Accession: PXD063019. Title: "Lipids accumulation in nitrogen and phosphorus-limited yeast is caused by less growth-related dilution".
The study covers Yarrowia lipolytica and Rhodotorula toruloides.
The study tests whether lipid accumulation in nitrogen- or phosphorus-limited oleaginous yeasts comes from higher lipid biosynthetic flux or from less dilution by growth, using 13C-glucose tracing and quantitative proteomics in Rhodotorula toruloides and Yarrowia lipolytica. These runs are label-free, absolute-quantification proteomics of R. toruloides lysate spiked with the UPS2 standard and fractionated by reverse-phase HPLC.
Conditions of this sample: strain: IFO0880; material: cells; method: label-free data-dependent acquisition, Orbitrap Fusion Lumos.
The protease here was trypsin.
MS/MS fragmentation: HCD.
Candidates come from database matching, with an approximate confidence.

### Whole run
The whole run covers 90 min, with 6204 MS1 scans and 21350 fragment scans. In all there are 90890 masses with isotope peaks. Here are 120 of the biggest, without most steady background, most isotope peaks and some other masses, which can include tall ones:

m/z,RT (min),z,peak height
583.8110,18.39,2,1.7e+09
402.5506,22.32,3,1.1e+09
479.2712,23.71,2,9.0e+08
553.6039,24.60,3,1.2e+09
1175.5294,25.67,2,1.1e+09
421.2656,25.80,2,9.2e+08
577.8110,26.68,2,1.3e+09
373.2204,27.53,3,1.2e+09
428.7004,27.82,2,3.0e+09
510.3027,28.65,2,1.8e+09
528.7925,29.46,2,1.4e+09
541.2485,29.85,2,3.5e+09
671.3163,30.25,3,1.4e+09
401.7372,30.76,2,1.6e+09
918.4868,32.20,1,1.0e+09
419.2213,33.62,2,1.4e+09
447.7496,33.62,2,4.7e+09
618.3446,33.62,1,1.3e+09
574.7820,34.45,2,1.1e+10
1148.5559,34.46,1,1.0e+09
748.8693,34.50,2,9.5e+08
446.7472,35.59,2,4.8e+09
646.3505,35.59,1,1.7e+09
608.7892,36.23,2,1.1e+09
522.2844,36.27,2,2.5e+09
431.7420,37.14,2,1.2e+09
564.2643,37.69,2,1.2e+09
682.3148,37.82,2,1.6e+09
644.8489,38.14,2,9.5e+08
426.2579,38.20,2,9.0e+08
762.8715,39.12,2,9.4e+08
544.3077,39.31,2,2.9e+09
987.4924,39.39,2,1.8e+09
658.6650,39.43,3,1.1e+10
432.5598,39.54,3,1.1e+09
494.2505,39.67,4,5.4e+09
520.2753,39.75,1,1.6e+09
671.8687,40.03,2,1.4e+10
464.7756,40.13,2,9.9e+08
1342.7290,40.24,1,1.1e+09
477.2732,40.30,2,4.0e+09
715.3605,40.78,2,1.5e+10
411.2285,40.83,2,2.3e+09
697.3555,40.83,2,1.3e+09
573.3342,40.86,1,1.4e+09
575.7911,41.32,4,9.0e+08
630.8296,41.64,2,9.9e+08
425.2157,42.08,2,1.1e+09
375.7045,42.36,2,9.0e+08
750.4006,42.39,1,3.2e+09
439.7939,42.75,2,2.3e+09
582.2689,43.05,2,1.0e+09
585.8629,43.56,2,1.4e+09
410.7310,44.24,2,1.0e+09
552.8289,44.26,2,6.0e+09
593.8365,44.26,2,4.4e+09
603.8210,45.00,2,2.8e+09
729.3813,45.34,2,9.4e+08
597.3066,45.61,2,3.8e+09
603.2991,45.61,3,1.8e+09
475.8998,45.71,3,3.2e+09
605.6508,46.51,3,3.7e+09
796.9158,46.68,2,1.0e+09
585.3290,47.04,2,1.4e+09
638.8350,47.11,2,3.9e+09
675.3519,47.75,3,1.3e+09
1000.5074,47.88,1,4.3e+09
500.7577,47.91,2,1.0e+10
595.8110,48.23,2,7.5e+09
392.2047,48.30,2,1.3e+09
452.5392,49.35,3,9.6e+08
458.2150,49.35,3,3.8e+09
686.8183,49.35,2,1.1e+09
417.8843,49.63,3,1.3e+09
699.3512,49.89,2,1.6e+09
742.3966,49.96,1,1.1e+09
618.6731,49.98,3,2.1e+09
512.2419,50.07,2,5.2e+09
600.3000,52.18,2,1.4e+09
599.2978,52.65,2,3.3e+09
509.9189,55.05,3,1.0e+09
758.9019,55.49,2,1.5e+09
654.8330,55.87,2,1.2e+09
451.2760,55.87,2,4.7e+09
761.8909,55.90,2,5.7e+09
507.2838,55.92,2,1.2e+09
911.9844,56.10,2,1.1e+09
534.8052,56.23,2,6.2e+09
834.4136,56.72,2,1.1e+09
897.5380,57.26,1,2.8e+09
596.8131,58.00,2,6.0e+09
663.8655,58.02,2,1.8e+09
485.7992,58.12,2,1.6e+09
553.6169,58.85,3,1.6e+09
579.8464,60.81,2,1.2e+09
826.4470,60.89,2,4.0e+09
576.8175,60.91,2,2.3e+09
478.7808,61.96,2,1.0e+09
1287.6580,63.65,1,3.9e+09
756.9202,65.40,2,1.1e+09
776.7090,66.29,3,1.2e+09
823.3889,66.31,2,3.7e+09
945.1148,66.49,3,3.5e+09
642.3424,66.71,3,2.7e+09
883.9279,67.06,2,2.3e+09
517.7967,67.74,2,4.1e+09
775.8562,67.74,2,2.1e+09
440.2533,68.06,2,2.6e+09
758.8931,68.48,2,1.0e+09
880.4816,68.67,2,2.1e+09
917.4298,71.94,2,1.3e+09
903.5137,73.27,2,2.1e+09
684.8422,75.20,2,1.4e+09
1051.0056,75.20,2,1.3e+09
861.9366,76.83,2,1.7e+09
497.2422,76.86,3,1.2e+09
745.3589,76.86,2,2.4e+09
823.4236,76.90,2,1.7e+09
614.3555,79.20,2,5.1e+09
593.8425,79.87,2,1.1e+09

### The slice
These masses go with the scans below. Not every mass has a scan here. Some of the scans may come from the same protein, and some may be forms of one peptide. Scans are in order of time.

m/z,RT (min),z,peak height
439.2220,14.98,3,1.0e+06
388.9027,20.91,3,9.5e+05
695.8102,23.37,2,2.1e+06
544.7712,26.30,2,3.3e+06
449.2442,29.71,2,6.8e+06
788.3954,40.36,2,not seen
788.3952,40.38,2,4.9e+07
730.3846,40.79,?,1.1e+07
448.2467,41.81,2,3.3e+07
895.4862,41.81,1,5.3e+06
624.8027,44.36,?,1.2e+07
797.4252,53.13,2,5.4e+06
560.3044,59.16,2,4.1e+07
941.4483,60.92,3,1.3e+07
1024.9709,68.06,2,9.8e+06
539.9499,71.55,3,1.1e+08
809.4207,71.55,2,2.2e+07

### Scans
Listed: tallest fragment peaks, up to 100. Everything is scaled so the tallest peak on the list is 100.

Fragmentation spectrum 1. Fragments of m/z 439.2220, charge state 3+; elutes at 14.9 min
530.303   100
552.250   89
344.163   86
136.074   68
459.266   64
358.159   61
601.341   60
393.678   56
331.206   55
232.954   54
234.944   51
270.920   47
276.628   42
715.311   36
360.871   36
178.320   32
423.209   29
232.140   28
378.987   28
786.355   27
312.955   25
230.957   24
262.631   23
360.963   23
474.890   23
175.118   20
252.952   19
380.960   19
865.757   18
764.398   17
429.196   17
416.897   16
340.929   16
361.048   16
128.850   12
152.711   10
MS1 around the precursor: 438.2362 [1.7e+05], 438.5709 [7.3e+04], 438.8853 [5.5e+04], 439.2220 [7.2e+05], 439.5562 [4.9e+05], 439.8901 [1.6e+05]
Matched peaks: y1 +R = 175.12, y2 +G = 232.14, y3 +V = 331.21, y4 +Q = 459.27, y5 +A = 530.30, y6 +A = 601.34, y7 +Y = 764.40, b3 +ERH = 423.21, b4 +E = 552.25, b4++ = 276.63, b5 +Y = 715.31, b5++ = 358.16, b6 +A = 786.36, b6++ = 393.68, b7++ +A = 429.20, imm. Y = 136.07
Leading candidate: ERHEYAAQVGR [0.99]
From: Anp1-domain containing protein (AAT19DRAFT_11339, A0A2S9ZXV0)

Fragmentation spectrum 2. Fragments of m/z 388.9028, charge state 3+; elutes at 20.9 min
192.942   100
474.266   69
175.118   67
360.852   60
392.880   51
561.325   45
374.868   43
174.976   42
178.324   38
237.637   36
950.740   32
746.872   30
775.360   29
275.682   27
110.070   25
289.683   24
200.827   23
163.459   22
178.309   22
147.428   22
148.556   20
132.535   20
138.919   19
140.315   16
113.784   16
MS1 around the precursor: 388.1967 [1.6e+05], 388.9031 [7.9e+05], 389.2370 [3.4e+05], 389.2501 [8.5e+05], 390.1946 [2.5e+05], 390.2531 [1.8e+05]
Matched peaks: y1 +R = 175.12, y4 +PTT = 474.27, y4++ = 237.64, b5++ = 289.68, b5-NH3 = 561.33
Leading candidate: RRPPALPTTR [0.75]
From: Anp1-domain containing protein (AAT19DRAFT_11339, A0A2S9ZXV0), if the peptide is right

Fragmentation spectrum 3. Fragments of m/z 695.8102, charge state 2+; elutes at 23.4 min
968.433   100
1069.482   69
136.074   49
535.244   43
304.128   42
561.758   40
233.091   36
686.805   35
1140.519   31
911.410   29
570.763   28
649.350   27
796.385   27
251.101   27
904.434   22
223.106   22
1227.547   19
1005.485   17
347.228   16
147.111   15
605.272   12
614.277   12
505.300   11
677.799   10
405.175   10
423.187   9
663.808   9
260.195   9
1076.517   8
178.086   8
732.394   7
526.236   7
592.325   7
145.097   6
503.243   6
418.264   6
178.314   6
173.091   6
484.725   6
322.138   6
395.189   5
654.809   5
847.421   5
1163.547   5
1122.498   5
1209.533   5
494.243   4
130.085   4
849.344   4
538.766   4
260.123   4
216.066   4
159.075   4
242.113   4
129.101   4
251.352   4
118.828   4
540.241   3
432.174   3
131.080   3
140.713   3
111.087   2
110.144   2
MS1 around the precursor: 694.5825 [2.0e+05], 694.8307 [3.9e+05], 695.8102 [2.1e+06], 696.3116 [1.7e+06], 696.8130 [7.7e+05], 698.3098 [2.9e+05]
Matched peaks: y1 +K = 147.11, y2 +L = 260.20, y3 +S = 347.23, y4 +A = 418.26, y5 +S = 505.30, y6 +S = 592.33, y7 +G = 649.35, y8 +M[Oxidation] = 796.39, y9 +D = 911.41, y10 +G = 968.43, y10++ = 484.73, y11 +T = 1069.48, y11++ = 535.24, y12 +A = 1140.52, y12++ = 570.76, y13 +S = 1227.55, y13++ = 614.28, b2 +YS = 251.10, b3 +A = 322.14, b4 +T = 423.19, y1-H2O = 129.10, y1-NH3 = 130.09, y10-CH4SO = 904.43, y11-CH4SO = 1005.49, y11-CH4SO++ = 503.24, y11-H2O++ = 526.24, y12-CH4SO = 1076.52, y12-H2O = 1122.50, y12-CH4SO++ = 538.77, y12-H2O++ = 561.76, y13-CH4SO = 1163.55, y13-H2O = 1209.53, y13-H2O++ = 605.27, b2-H2O = 233.09, b3-H2O = 304.13, b4-H2O = 405.18, a2 = 223.11, a4 = 395.19, prec-CH4SO++ = 663.81, prec-H2O++ = 686.81, int. SA-CO = 131.08, int. AT-CO = 145.10, int. SA = 159.08, int. AT = 173.09, int. SAT-H2O = 242.11, int. SAT = 260.12, imm. Y = 136.07
Leading candidate: YSATGDM[Oxidation]GSSASLK [0.99]
From: Uncharacterized protein (FGENESH: predicted gene_17.107, A0A0K3CQX3)

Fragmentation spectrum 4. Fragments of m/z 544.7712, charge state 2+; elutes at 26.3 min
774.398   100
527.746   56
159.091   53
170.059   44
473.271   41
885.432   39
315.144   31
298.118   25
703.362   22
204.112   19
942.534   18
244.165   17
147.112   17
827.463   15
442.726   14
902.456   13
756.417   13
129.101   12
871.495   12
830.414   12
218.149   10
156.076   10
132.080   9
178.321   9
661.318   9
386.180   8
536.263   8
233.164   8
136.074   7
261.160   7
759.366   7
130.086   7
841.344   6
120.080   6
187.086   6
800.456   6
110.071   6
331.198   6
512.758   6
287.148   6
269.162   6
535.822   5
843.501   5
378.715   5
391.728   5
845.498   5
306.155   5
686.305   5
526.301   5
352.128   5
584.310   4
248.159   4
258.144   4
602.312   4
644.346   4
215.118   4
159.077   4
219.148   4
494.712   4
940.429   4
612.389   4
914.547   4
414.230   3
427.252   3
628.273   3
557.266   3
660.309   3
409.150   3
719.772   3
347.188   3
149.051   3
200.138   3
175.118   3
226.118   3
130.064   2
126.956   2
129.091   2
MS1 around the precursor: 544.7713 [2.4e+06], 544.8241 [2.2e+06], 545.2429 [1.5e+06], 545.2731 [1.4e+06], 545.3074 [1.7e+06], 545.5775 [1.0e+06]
Matched peaks: y1 +K = 147.11, y2 +T = 248.16, y5 +PGA = 473.27, y6 +E = 602.31, y7 +T = 703.36, y8 +A = 774.40, y9 +Q = 902.46, b2 +WQ = 315.14, b3 +A = 386.18, y1-H2O = 129.10, y1-NH3 = 130.09, y9-NH3 = 885.43, y9-H2O++ = 442.73, b2-NH3 = 298.12, a2 = 287.15, prec-NH3++ = 536.26, int. PGA = 226.12, imm. W = 159.09
Leading candidate: WQATEPGATK [0.99]
From: Xylanolytic transcriptional activator regulatory domain-containing protein (AAT19DRAFT_15352, A0A2T0A708)

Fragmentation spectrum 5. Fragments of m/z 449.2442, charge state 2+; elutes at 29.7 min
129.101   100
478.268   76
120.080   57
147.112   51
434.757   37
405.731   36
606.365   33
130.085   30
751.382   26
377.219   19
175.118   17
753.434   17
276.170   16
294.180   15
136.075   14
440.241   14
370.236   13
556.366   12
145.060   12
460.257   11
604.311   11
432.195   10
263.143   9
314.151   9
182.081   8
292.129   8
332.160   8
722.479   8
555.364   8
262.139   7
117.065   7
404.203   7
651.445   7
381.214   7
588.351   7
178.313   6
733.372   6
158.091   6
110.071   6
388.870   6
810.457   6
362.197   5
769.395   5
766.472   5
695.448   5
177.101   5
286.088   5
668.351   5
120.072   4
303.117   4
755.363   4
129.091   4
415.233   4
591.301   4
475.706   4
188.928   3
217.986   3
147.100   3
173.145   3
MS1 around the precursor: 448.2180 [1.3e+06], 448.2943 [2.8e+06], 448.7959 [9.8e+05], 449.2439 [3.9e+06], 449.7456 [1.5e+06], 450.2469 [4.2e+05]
Matched peaks: y1 +K = 147.11, y2 +F = 294.18, y3 +S = 381.21, y4 +P = 478.27, y5 +K = 606.37, y6 +F = 753.43, y6++ = 377.22, y7 +G = 810.46, y7++ = 405.73, b2 +SG = 145.06, b3 +F = 292.13, b6 +KPS = 604.31, b7 +F = 751.38, y1-H2O = 129.10, y1-NH3 = 130.09, y2-H2O = 276.17, y4-H2O = 460.26, y5-H2O = 588.35, b7-H2O = 733.37, a2 = 117.07, prec-H2O++ = 440.24, int. PSF-H2O = 314.15, int. PSF = 332.16, imm. F = 120.08
Leading candidate: SGFKPSFK [0.99]
From: BY PROTMAP: gi|472586638|gb|EMS24157.1| U2-associated protein SR140 [Rhodosporidium toruloides NP11] gi|647398047|emb|CDR41640.1| RHTO0S06e03752g1_1 [Rhodosporidium toruloides] (FGENESH: predicted gene_3.336, A0A0K3C8H0)

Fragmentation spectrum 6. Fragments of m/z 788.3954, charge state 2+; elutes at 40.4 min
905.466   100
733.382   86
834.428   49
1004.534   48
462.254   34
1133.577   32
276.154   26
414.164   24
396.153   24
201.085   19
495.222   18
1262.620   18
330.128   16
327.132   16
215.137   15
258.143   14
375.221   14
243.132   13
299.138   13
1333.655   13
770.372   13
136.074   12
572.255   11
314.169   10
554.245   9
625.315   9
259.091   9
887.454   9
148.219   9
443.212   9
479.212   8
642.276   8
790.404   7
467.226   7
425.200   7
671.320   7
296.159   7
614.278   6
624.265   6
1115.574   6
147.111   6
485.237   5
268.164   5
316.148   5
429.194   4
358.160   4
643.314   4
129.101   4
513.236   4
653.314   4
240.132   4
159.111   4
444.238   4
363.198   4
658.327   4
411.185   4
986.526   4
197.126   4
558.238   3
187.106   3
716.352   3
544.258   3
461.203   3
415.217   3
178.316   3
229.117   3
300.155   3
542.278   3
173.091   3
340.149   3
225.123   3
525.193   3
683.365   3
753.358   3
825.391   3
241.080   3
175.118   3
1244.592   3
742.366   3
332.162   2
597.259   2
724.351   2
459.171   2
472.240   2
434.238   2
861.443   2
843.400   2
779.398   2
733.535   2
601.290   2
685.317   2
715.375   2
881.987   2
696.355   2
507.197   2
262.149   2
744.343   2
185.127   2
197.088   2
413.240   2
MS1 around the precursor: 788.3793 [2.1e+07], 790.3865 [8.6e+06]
Matched peaks: y1 +R = 175.12, y2 +S = 262.15, y3 +T = 363.20, y4 +A = 434.24, y7 +PTT = 733.38, y8 +T = 834.43, y9 +A = 905.47, y10 +V = 1004.53, y11 +E = 1133.58, y12 +E = 1262.62, y13 +A = 1333.66, b2 +EL = 243.13, b3 +A = 314.17, b4 +E = 443.21, b5 +E = 572.26, b6 +V = 671.32, b7 +A = 742.37, b8 +T = 843.40, y7-H2O = 715.38, y7-NH3 = 716.35, y9-H2O = 887.45, y9-H2O++ = 444.24, y10-H2O = 986.53, y11-H2O = 1115.57, y12-H2O = 1244.59, y13-H2O++ = 658.33, b2-H2O = 225.12, b3-H2O = 296.16, b4-H2O = 425.20, b5-H2O = 554.25, b6-H2O = 653.31, b7-H2O = 724.35, b8-H2O = 825.39, a2 = 215.14, a4 = 415.22, a5 = 544.26, prec-H2O++ = 779.40, int. AT = 173.09, int. LA = 185.13, int. AE = 201.09, int. EV = 229.12, int. EE-H2O = 241.08, int. EE = 259.09, int. EVA = 300.16, int. AEE = 330.13, int. EEV-H2O = 340.15, int. EEV = 358.16, int. AEEV = 429.19, int. PTTAT = 472.24
Leading candidate: ELAEEVATPTTATSR [0.99]
From: FGENESH: predicted gene_12.306 protein (FGENESH: predicted gene_12.306, A0A0K3CPA6)

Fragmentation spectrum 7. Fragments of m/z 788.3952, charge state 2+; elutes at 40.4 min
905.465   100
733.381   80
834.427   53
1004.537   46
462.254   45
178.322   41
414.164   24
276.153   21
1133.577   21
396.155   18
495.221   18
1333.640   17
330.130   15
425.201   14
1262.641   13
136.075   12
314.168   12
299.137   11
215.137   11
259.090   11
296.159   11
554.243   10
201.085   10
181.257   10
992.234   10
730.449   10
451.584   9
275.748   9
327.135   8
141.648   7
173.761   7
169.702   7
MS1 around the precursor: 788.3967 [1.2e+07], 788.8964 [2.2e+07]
The same precursor as scan 6 and at about the same time. Shared peaks include scan 6's b3, y7, y8, y9, y10, y11 and y13.
Matched peaks: y7 = 733.38, y8 +T = 834.43, y9 +A = 905.47, y10 +V = 1004.54, y11 +E = 1133.58, y13 +AE = 1333.64, b3 +ELA = 314.17, b3-H2O = 296.16, b4-H2O = 425.20, b5-H2O = 554.24, a2 = 215.14, int. AE = 201.09, int. EE = 259.09, int. AEE = 330.13
Leading candidate: ELAEEVATPTTATSR [0.99]
From: FGENESH: predicted gene_12.306 protein (FGENESH: predicted gene_12.306, A0A0K3CPA6)

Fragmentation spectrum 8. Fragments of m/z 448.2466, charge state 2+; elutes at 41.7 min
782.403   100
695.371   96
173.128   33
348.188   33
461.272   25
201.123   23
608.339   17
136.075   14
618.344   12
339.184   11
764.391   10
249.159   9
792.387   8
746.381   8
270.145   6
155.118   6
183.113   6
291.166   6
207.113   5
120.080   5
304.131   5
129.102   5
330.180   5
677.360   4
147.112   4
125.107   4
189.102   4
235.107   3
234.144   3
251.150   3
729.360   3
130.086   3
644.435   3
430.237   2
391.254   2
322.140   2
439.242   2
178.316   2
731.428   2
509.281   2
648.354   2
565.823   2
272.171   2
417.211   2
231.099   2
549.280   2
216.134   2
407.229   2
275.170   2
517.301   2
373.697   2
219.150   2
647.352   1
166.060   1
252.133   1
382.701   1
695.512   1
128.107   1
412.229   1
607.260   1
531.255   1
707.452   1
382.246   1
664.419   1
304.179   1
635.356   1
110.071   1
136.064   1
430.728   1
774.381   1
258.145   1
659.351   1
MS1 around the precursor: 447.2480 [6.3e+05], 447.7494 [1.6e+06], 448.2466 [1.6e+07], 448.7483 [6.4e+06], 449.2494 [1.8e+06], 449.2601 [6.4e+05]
Matched peaks: y1 +K = 147.11, y2 +S = 234.14, y3 +G = 291.17, y4 +G = 348.19, y5 +L = 461.27, y6 +F = 608.34, y7 +S = 695.37, y8 +S = 782.40, b2 +LS = 201.12, y1-H2O = 129.10, y1-NH3 = 130.09, y2-H2O = 216.13, y4-H2O = 330.18, y7-H2O = 677.36, y7-H2O++ = 339.18, y8-H2O = 764.39, y8-H2O++ = 382.70, b2-H2O = 183.11, b3-H2O = 270.15, b4-H2O = 417.21, a2 = 173.13, prec-H2O++ = 439.24, int. SF-CO = 207.11, int. SF = 235.11, int. SSF-H2O = 304.13, int. SSF = 322.14, imm. F = 120.08
Leading candidate: LSSFLGGSK [0.99]
From: Muniscin C-terminal mu homology domain-domain containing protein (AAT19DRAFT_10565, A0A2S9ZZ47)

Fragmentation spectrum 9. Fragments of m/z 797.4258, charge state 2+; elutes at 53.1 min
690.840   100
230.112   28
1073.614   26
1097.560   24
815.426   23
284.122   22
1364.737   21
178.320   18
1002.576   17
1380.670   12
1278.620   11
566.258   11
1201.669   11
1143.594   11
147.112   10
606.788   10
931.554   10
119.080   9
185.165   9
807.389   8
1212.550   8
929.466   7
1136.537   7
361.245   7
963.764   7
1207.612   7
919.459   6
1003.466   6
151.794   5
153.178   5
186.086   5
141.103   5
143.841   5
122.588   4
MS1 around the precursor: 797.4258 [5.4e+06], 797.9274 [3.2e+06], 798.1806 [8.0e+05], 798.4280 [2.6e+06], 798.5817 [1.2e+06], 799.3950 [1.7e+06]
Matched peaks: y1 +K = 147.11, y3 +TL = 361.25, y9 = 1002.58, y10 +A = 1073.61, y11 +Q = 1201.67, y12 +Y = 1364.74, b2 +TQ = 230.11
Leading candidate: TQYQAAQTELVTLK [0.99]
From: Proteophosphoglycan ppg4 (FGENESH: predicted gene_3.478, A0A0K3CG42)

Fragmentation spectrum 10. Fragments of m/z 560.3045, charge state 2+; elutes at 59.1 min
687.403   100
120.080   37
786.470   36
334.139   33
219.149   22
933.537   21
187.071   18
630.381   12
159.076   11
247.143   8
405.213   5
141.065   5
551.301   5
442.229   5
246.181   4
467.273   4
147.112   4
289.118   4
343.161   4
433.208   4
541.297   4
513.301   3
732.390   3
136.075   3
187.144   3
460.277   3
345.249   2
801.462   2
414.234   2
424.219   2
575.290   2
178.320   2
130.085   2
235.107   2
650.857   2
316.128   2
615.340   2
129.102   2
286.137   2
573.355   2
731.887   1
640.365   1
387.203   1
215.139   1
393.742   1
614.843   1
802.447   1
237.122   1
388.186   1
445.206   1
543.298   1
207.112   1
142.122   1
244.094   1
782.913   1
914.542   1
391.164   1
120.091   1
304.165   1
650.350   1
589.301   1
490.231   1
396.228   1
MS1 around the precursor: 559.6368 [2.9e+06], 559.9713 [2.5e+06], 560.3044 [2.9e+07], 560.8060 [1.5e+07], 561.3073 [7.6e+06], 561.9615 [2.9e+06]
Matched peaks: y1 +K = 147.11, y2 +V = 246.18, y3 +V = 345.25, y4 +D = 460.28, y5 +L = 573.36, y6 +G = 630.38, y7 +G = 687.40, y8 +V = 786.47, y8++ = 393.74, y9 +F = 933.54, y9++ = 467.27, b2 +GE = 187.07, b3 +F = 334.14, b4 +V = 433.21, b5 +G = 490.23, y1-H2O = 129.10, y1-NH3 = 130.09, b3-H2O = 316.13, a2 = 159.08, a4 = 405.21, prec-H2O++ = 551.30, int. FV-CO = 219.15, int. FV = 247.14, int. GLD = 286.14, int. FVG = 304.17, int. GGLD = 343.16, imm. F = 120.08
Leading candidate: GEFVGGLDVVK [0.99]
From: BY PROTMAP: gi|472581538|gb|EMS19272.1| monothiol glutaredoxin-5 [Rhodosporidium toruloides NP11] gi|647397009|emb|CDR39776.1| RHTO0S04e09208g1_1 [Rhodosporidium toruloides] (FGENESH: predicted gene_1.372, A0A0K3CBJ8)

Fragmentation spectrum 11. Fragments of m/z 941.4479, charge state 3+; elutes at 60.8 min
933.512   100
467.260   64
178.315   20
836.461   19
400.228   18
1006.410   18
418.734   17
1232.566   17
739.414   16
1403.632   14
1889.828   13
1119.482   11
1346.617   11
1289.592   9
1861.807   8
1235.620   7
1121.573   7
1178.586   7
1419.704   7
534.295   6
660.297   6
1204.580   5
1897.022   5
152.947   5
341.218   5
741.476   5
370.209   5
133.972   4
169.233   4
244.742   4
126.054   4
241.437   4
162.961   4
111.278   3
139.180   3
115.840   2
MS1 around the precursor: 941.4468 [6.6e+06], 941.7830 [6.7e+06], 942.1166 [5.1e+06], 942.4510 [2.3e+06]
Matched peaks: y3 +PQR = 400.23, y6 +PLE = 739.41, y6++ = 370.21, y7 +P = 836.46, y7++ = 418.73, y8 +P = 933.51, y8++ = 467.26, y10 +GM = 1121.57, y11 +G = 1178.59, y12 +G = 1235.62, y14 +PS = 1419.70, b6 = 660.30, b10 = 1006.41, b11 +L = 1119.48, b12 +L = 1232.57, b13 +G = 1289.59, b14 +G = 1346.62, b15 +G = 1403.63, b21 = 1889.83, a12 = 1204.58, int. LLGG = 341.22, int. PPPLE = 534.30
Leading candidate: RETDASGSSDLLGGGPSGGGMPPPLEPQR [0.99]
From: Muniscin C-terminal mu homology domain-domain containing protein (AAT19DRAFT_10565, A0A2S9ZZ47)

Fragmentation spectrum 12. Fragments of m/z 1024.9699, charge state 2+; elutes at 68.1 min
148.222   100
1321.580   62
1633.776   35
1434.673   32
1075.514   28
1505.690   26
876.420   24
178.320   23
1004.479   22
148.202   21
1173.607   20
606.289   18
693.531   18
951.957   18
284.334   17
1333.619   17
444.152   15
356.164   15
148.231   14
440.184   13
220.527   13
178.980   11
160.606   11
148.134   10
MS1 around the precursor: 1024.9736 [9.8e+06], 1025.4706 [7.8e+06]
Matched peaks: nothing assigned
Leading candidate: unknown

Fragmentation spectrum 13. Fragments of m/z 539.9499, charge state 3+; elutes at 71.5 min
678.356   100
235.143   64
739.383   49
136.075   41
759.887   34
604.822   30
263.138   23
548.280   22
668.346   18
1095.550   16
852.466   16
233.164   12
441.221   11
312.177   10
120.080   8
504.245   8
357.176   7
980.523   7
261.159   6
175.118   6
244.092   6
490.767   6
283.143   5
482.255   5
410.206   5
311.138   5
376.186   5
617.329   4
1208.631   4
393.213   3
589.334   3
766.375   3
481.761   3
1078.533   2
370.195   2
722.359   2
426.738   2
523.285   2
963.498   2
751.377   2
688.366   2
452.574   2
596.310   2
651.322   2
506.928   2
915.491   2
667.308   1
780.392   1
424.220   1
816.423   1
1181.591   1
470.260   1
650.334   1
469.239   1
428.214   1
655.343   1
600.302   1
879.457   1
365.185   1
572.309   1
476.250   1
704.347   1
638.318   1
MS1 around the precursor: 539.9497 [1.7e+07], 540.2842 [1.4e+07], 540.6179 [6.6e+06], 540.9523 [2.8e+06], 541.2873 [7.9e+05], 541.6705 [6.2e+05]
Matched peaks: y1 +R = 175.12, y2 +H = 312.18, y3 +E = 441.22, y5 +QV = 668.35, y6 +A = 739.38, y6++ = 370.20, y7 +I = 852.47, y7++ = 426.74, y8 +Q = 980.52, y8++ = 490.77, y9 +D = 1095.55, y9++ = 548.28, y10 +L = 1208.63, y10++ = 604.82, y11++ +F = 678.36, y11+++ = 452.57, y12++ +Y = 759.89, y12+++ = 506.93, b2 +VY = 263.14, b3 +F = 410.21, b5 +LD = 638.32, b6 +Q = 766.38, b7 +I = 879.46, b12++ = 722.36, y5-H2O = 650.33, y5-NH3 = 651.32, y8-NH3 = 963.50, y8-H2O++ = 481.76, y8-NH3++ = 482.26, y9-NH3 = 1078.53, y10-NH3++ = 596.31, y12-NH3++ = 751.38, a2 = 235.14, int. FL-CO = 233.16, int. DQ = 244.09, int. FL = 261.16, int. YF-CO = 283.14, int. YF = 311.14, int. LDQ = 357.18, int. FLD = 376.19, int. YFL = 424.22, int. DQIA = 428.21, int. LDQI = 470.26, int. FLDQ = 504.25, imm. F = 120.08, imm. Y = 136.08
Leading candidate: VYFLDQIAQVEHR [0.99]
From: Replication factor C subunit 3 (Rt10032_c18g5967, A0A511KNJ7)

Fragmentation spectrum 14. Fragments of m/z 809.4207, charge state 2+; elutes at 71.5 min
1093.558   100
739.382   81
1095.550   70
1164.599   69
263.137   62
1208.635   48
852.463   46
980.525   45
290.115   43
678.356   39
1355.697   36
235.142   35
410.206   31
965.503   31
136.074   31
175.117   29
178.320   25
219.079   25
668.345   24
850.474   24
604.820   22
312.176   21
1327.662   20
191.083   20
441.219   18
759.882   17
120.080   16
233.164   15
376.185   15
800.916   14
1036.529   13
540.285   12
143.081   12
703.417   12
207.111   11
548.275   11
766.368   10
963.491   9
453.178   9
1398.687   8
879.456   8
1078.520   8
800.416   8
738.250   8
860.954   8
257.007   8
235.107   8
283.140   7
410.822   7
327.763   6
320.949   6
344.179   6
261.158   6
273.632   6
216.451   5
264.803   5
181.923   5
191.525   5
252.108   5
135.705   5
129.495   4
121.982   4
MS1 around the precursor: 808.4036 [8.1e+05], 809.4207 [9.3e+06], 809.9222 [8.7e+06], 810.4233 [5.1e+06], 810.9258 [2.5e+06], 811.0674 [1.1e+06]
Same neutral mass as scan 13, at another charge and at about the same time. Recurring here: that scan's y7, y8, y9, y9++, y10, y10++, y11++ and y12++.
Matched peaks: y1 +R = 175.12, y2 +H = 312.18, y3 +E = 441.22, y4 +V = 540.29, y5 +Q = 668.35, y6 +A = 739.38, y7 +I = 852.46, y8 +Q = 980.53, y9 +D = 1095.55, y9++ = 548.28, y10 +L = 1208.64, y10++ = 604.82, y11 +F = 1355.70, y11++ = 678.36, y12++ +Y = 759.88, b2 +VY = 263.14, b3 +F = 410.21, b6 +LDQ = 766.37, b7 +I = 879.46, y8-NH3 = 963.49, y9-NH3 = 1078.52, a2 = 235.14, prec-H2O++ = 800.42, int. FL-CO = 233.16, int. FL = 261.16, int. FLD = 376.19, imm. F = 120.08, imm. Y = 136.07, prec-H2O++ 13C = 800.92
Leading candidate: VYFLDQIAQVEHR [0.99]
From: Replication factor C subunit 3 (Rt10032_c18g5967, A0A511KNJ7)

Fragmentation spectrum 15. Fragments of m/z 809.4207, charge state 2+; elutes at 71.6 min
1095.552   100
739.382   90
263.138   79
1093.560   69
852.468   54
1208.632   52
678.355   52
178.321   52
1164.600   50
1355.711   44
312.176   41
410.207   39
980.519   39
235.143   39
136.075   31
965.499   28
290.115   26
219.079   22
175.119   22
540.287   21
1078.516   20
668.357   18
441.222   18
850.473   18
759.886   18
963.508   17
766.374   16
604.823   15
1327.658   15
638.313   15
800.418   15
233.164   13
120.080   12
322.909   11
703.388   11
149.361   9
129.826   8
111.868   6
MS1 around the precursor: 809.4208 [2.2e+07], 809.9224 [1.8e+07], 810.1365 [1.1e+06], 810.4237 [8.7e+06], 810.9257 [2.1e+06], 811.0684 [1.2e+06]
The same precursor as scan 14 and at about the same time. The peaks in common include that scan's y7, y8, y9, y10, y10++, y11, y11++ and y12++.
Matched peaks: y1 +R = 175.12, y2 +H = 312.18, y3 +E = 441.22, y4 +V = 540.29, y6 +AQ = 739.38, y7 +I = 852.47, y8 +Q = 980.52, y9 +D = 1095.55, y10 +L = 1208.63, y10++ = 604.82, y11 +F = 1355.71, y11++ = 678.36, y12++ +Y = 759.89, b2 +VY = 263.14, b3 +F = 410.21, b5 +LD = 638.31, b6 +Q = 766.37, y8-NH3 = 963.51, y9-NH3 = 1078.52, a2 = 235.14, prec-H2O++ = 800.42, imm. F = 120.08, imm. Y = 136.08
Leading candidate: VYFLDQIAQVEHR [0.99]
From: Replication factor C subunit 3 (Rt10032_c18g5967, A0A511KNJ7)

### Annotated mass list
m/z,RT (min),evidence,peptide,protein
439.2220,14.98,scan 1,ERHEYAAQVGR,Anp1-domain containing protein (A0A2S9ZXV0)
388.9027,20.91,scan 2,RRPPALPTTR (uncertain),"Anp1-domain containing protein (A0A2S9ZXV0), if the peptide is right"
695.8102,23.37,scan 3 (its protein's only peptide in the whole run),YSATGDM[Oxidation]GSSASLK,Uncharacterized protein (A0A0K3CQX3) (rests on one peptide)
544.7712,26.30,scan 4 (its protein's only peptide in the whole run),WQATEPGATK,Xylanolytic transcriptional activator regulatory domain-containing protein (A0A2T0A708) (rests on one peptide)
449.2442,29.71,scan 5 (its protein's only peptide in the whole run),SGFKPSFK,BY PROTMAP: gi|472586638|gb|EMS24157.1| U2-associated protein SR140 [Rhodosporidium toruloides NP11] gi|647398047|emb|CDR41640.1| RHTO0S06e03752g1_1 [Rhodosporidium toruloides] (A0A0K3C8H0) (rests on one peptide)
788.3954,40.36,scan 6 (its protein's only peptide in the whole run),ELAEEVATPTTATSR,FGENESH: predicted gene_12.306 protein (A0A0K3CPA6) (rests on one peptide)
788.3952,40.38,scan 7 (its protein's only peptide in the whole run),ELAEEVATPTTATSR,FGENESH: predicted gene_12.306 protein (A0A0K3CPA6) (rests on one peptide)
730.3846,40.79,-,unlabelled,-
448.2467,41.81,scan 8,LSSFLGGSK,Muniscin C-terminal mu homology domain-domain containing protein (A0A2S9ZZ47)
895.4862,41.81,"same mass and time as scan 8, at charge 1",LSSFLGGSK,Muniscin C-terminal mu homology domain-domain containing protein (A0A2S9ZZ47)
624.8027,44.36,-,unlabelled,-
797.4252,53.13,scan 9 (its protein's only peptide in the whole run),TQYQAAQTELVTLK,Proteophosphoglycan ppg4 (A0A0K3CG42) (rests on one peptide)
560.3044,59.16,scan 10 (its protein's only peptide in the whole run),GEFVGGLDVVK,BY PROTMAP: gi|472581538|gb|EMS19272.1| monothiol glutaredoxin-5 [Rhodosporidium toruloides NP11] gi|647397009|emb|CDR39776.1| RHTO0S04e09208g1_1 [Rhodosporidium toruloides] (A0A0K3CBJ8) (rests on one peptide)
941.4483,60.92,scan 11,RETDASGSSDLLGGGPSGGGMPPPLEPQR,Muniscin C-terminal mu homology domain-domain containing protein (A0A2S9ZZ47)
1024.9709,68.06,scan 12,unlabelled,-
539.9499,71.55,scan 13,VYFLDQIAQVEHR,Replication factor C subunit 3 (A0A511KNJ7)
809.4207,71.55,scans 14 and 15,VYFLDQIAQVEHR,Replication factor C subunit 3 (A0A511KNJ7)

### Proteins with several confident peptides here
- Scans 8 and 11: 2 peptides of Muniscin C-terminal mu homology domain-domain containing protein (AAT19DRAFT_10565, A0A2S9ZZ47). These scans cover residues 361-369 and 404-432 of its 974 residues.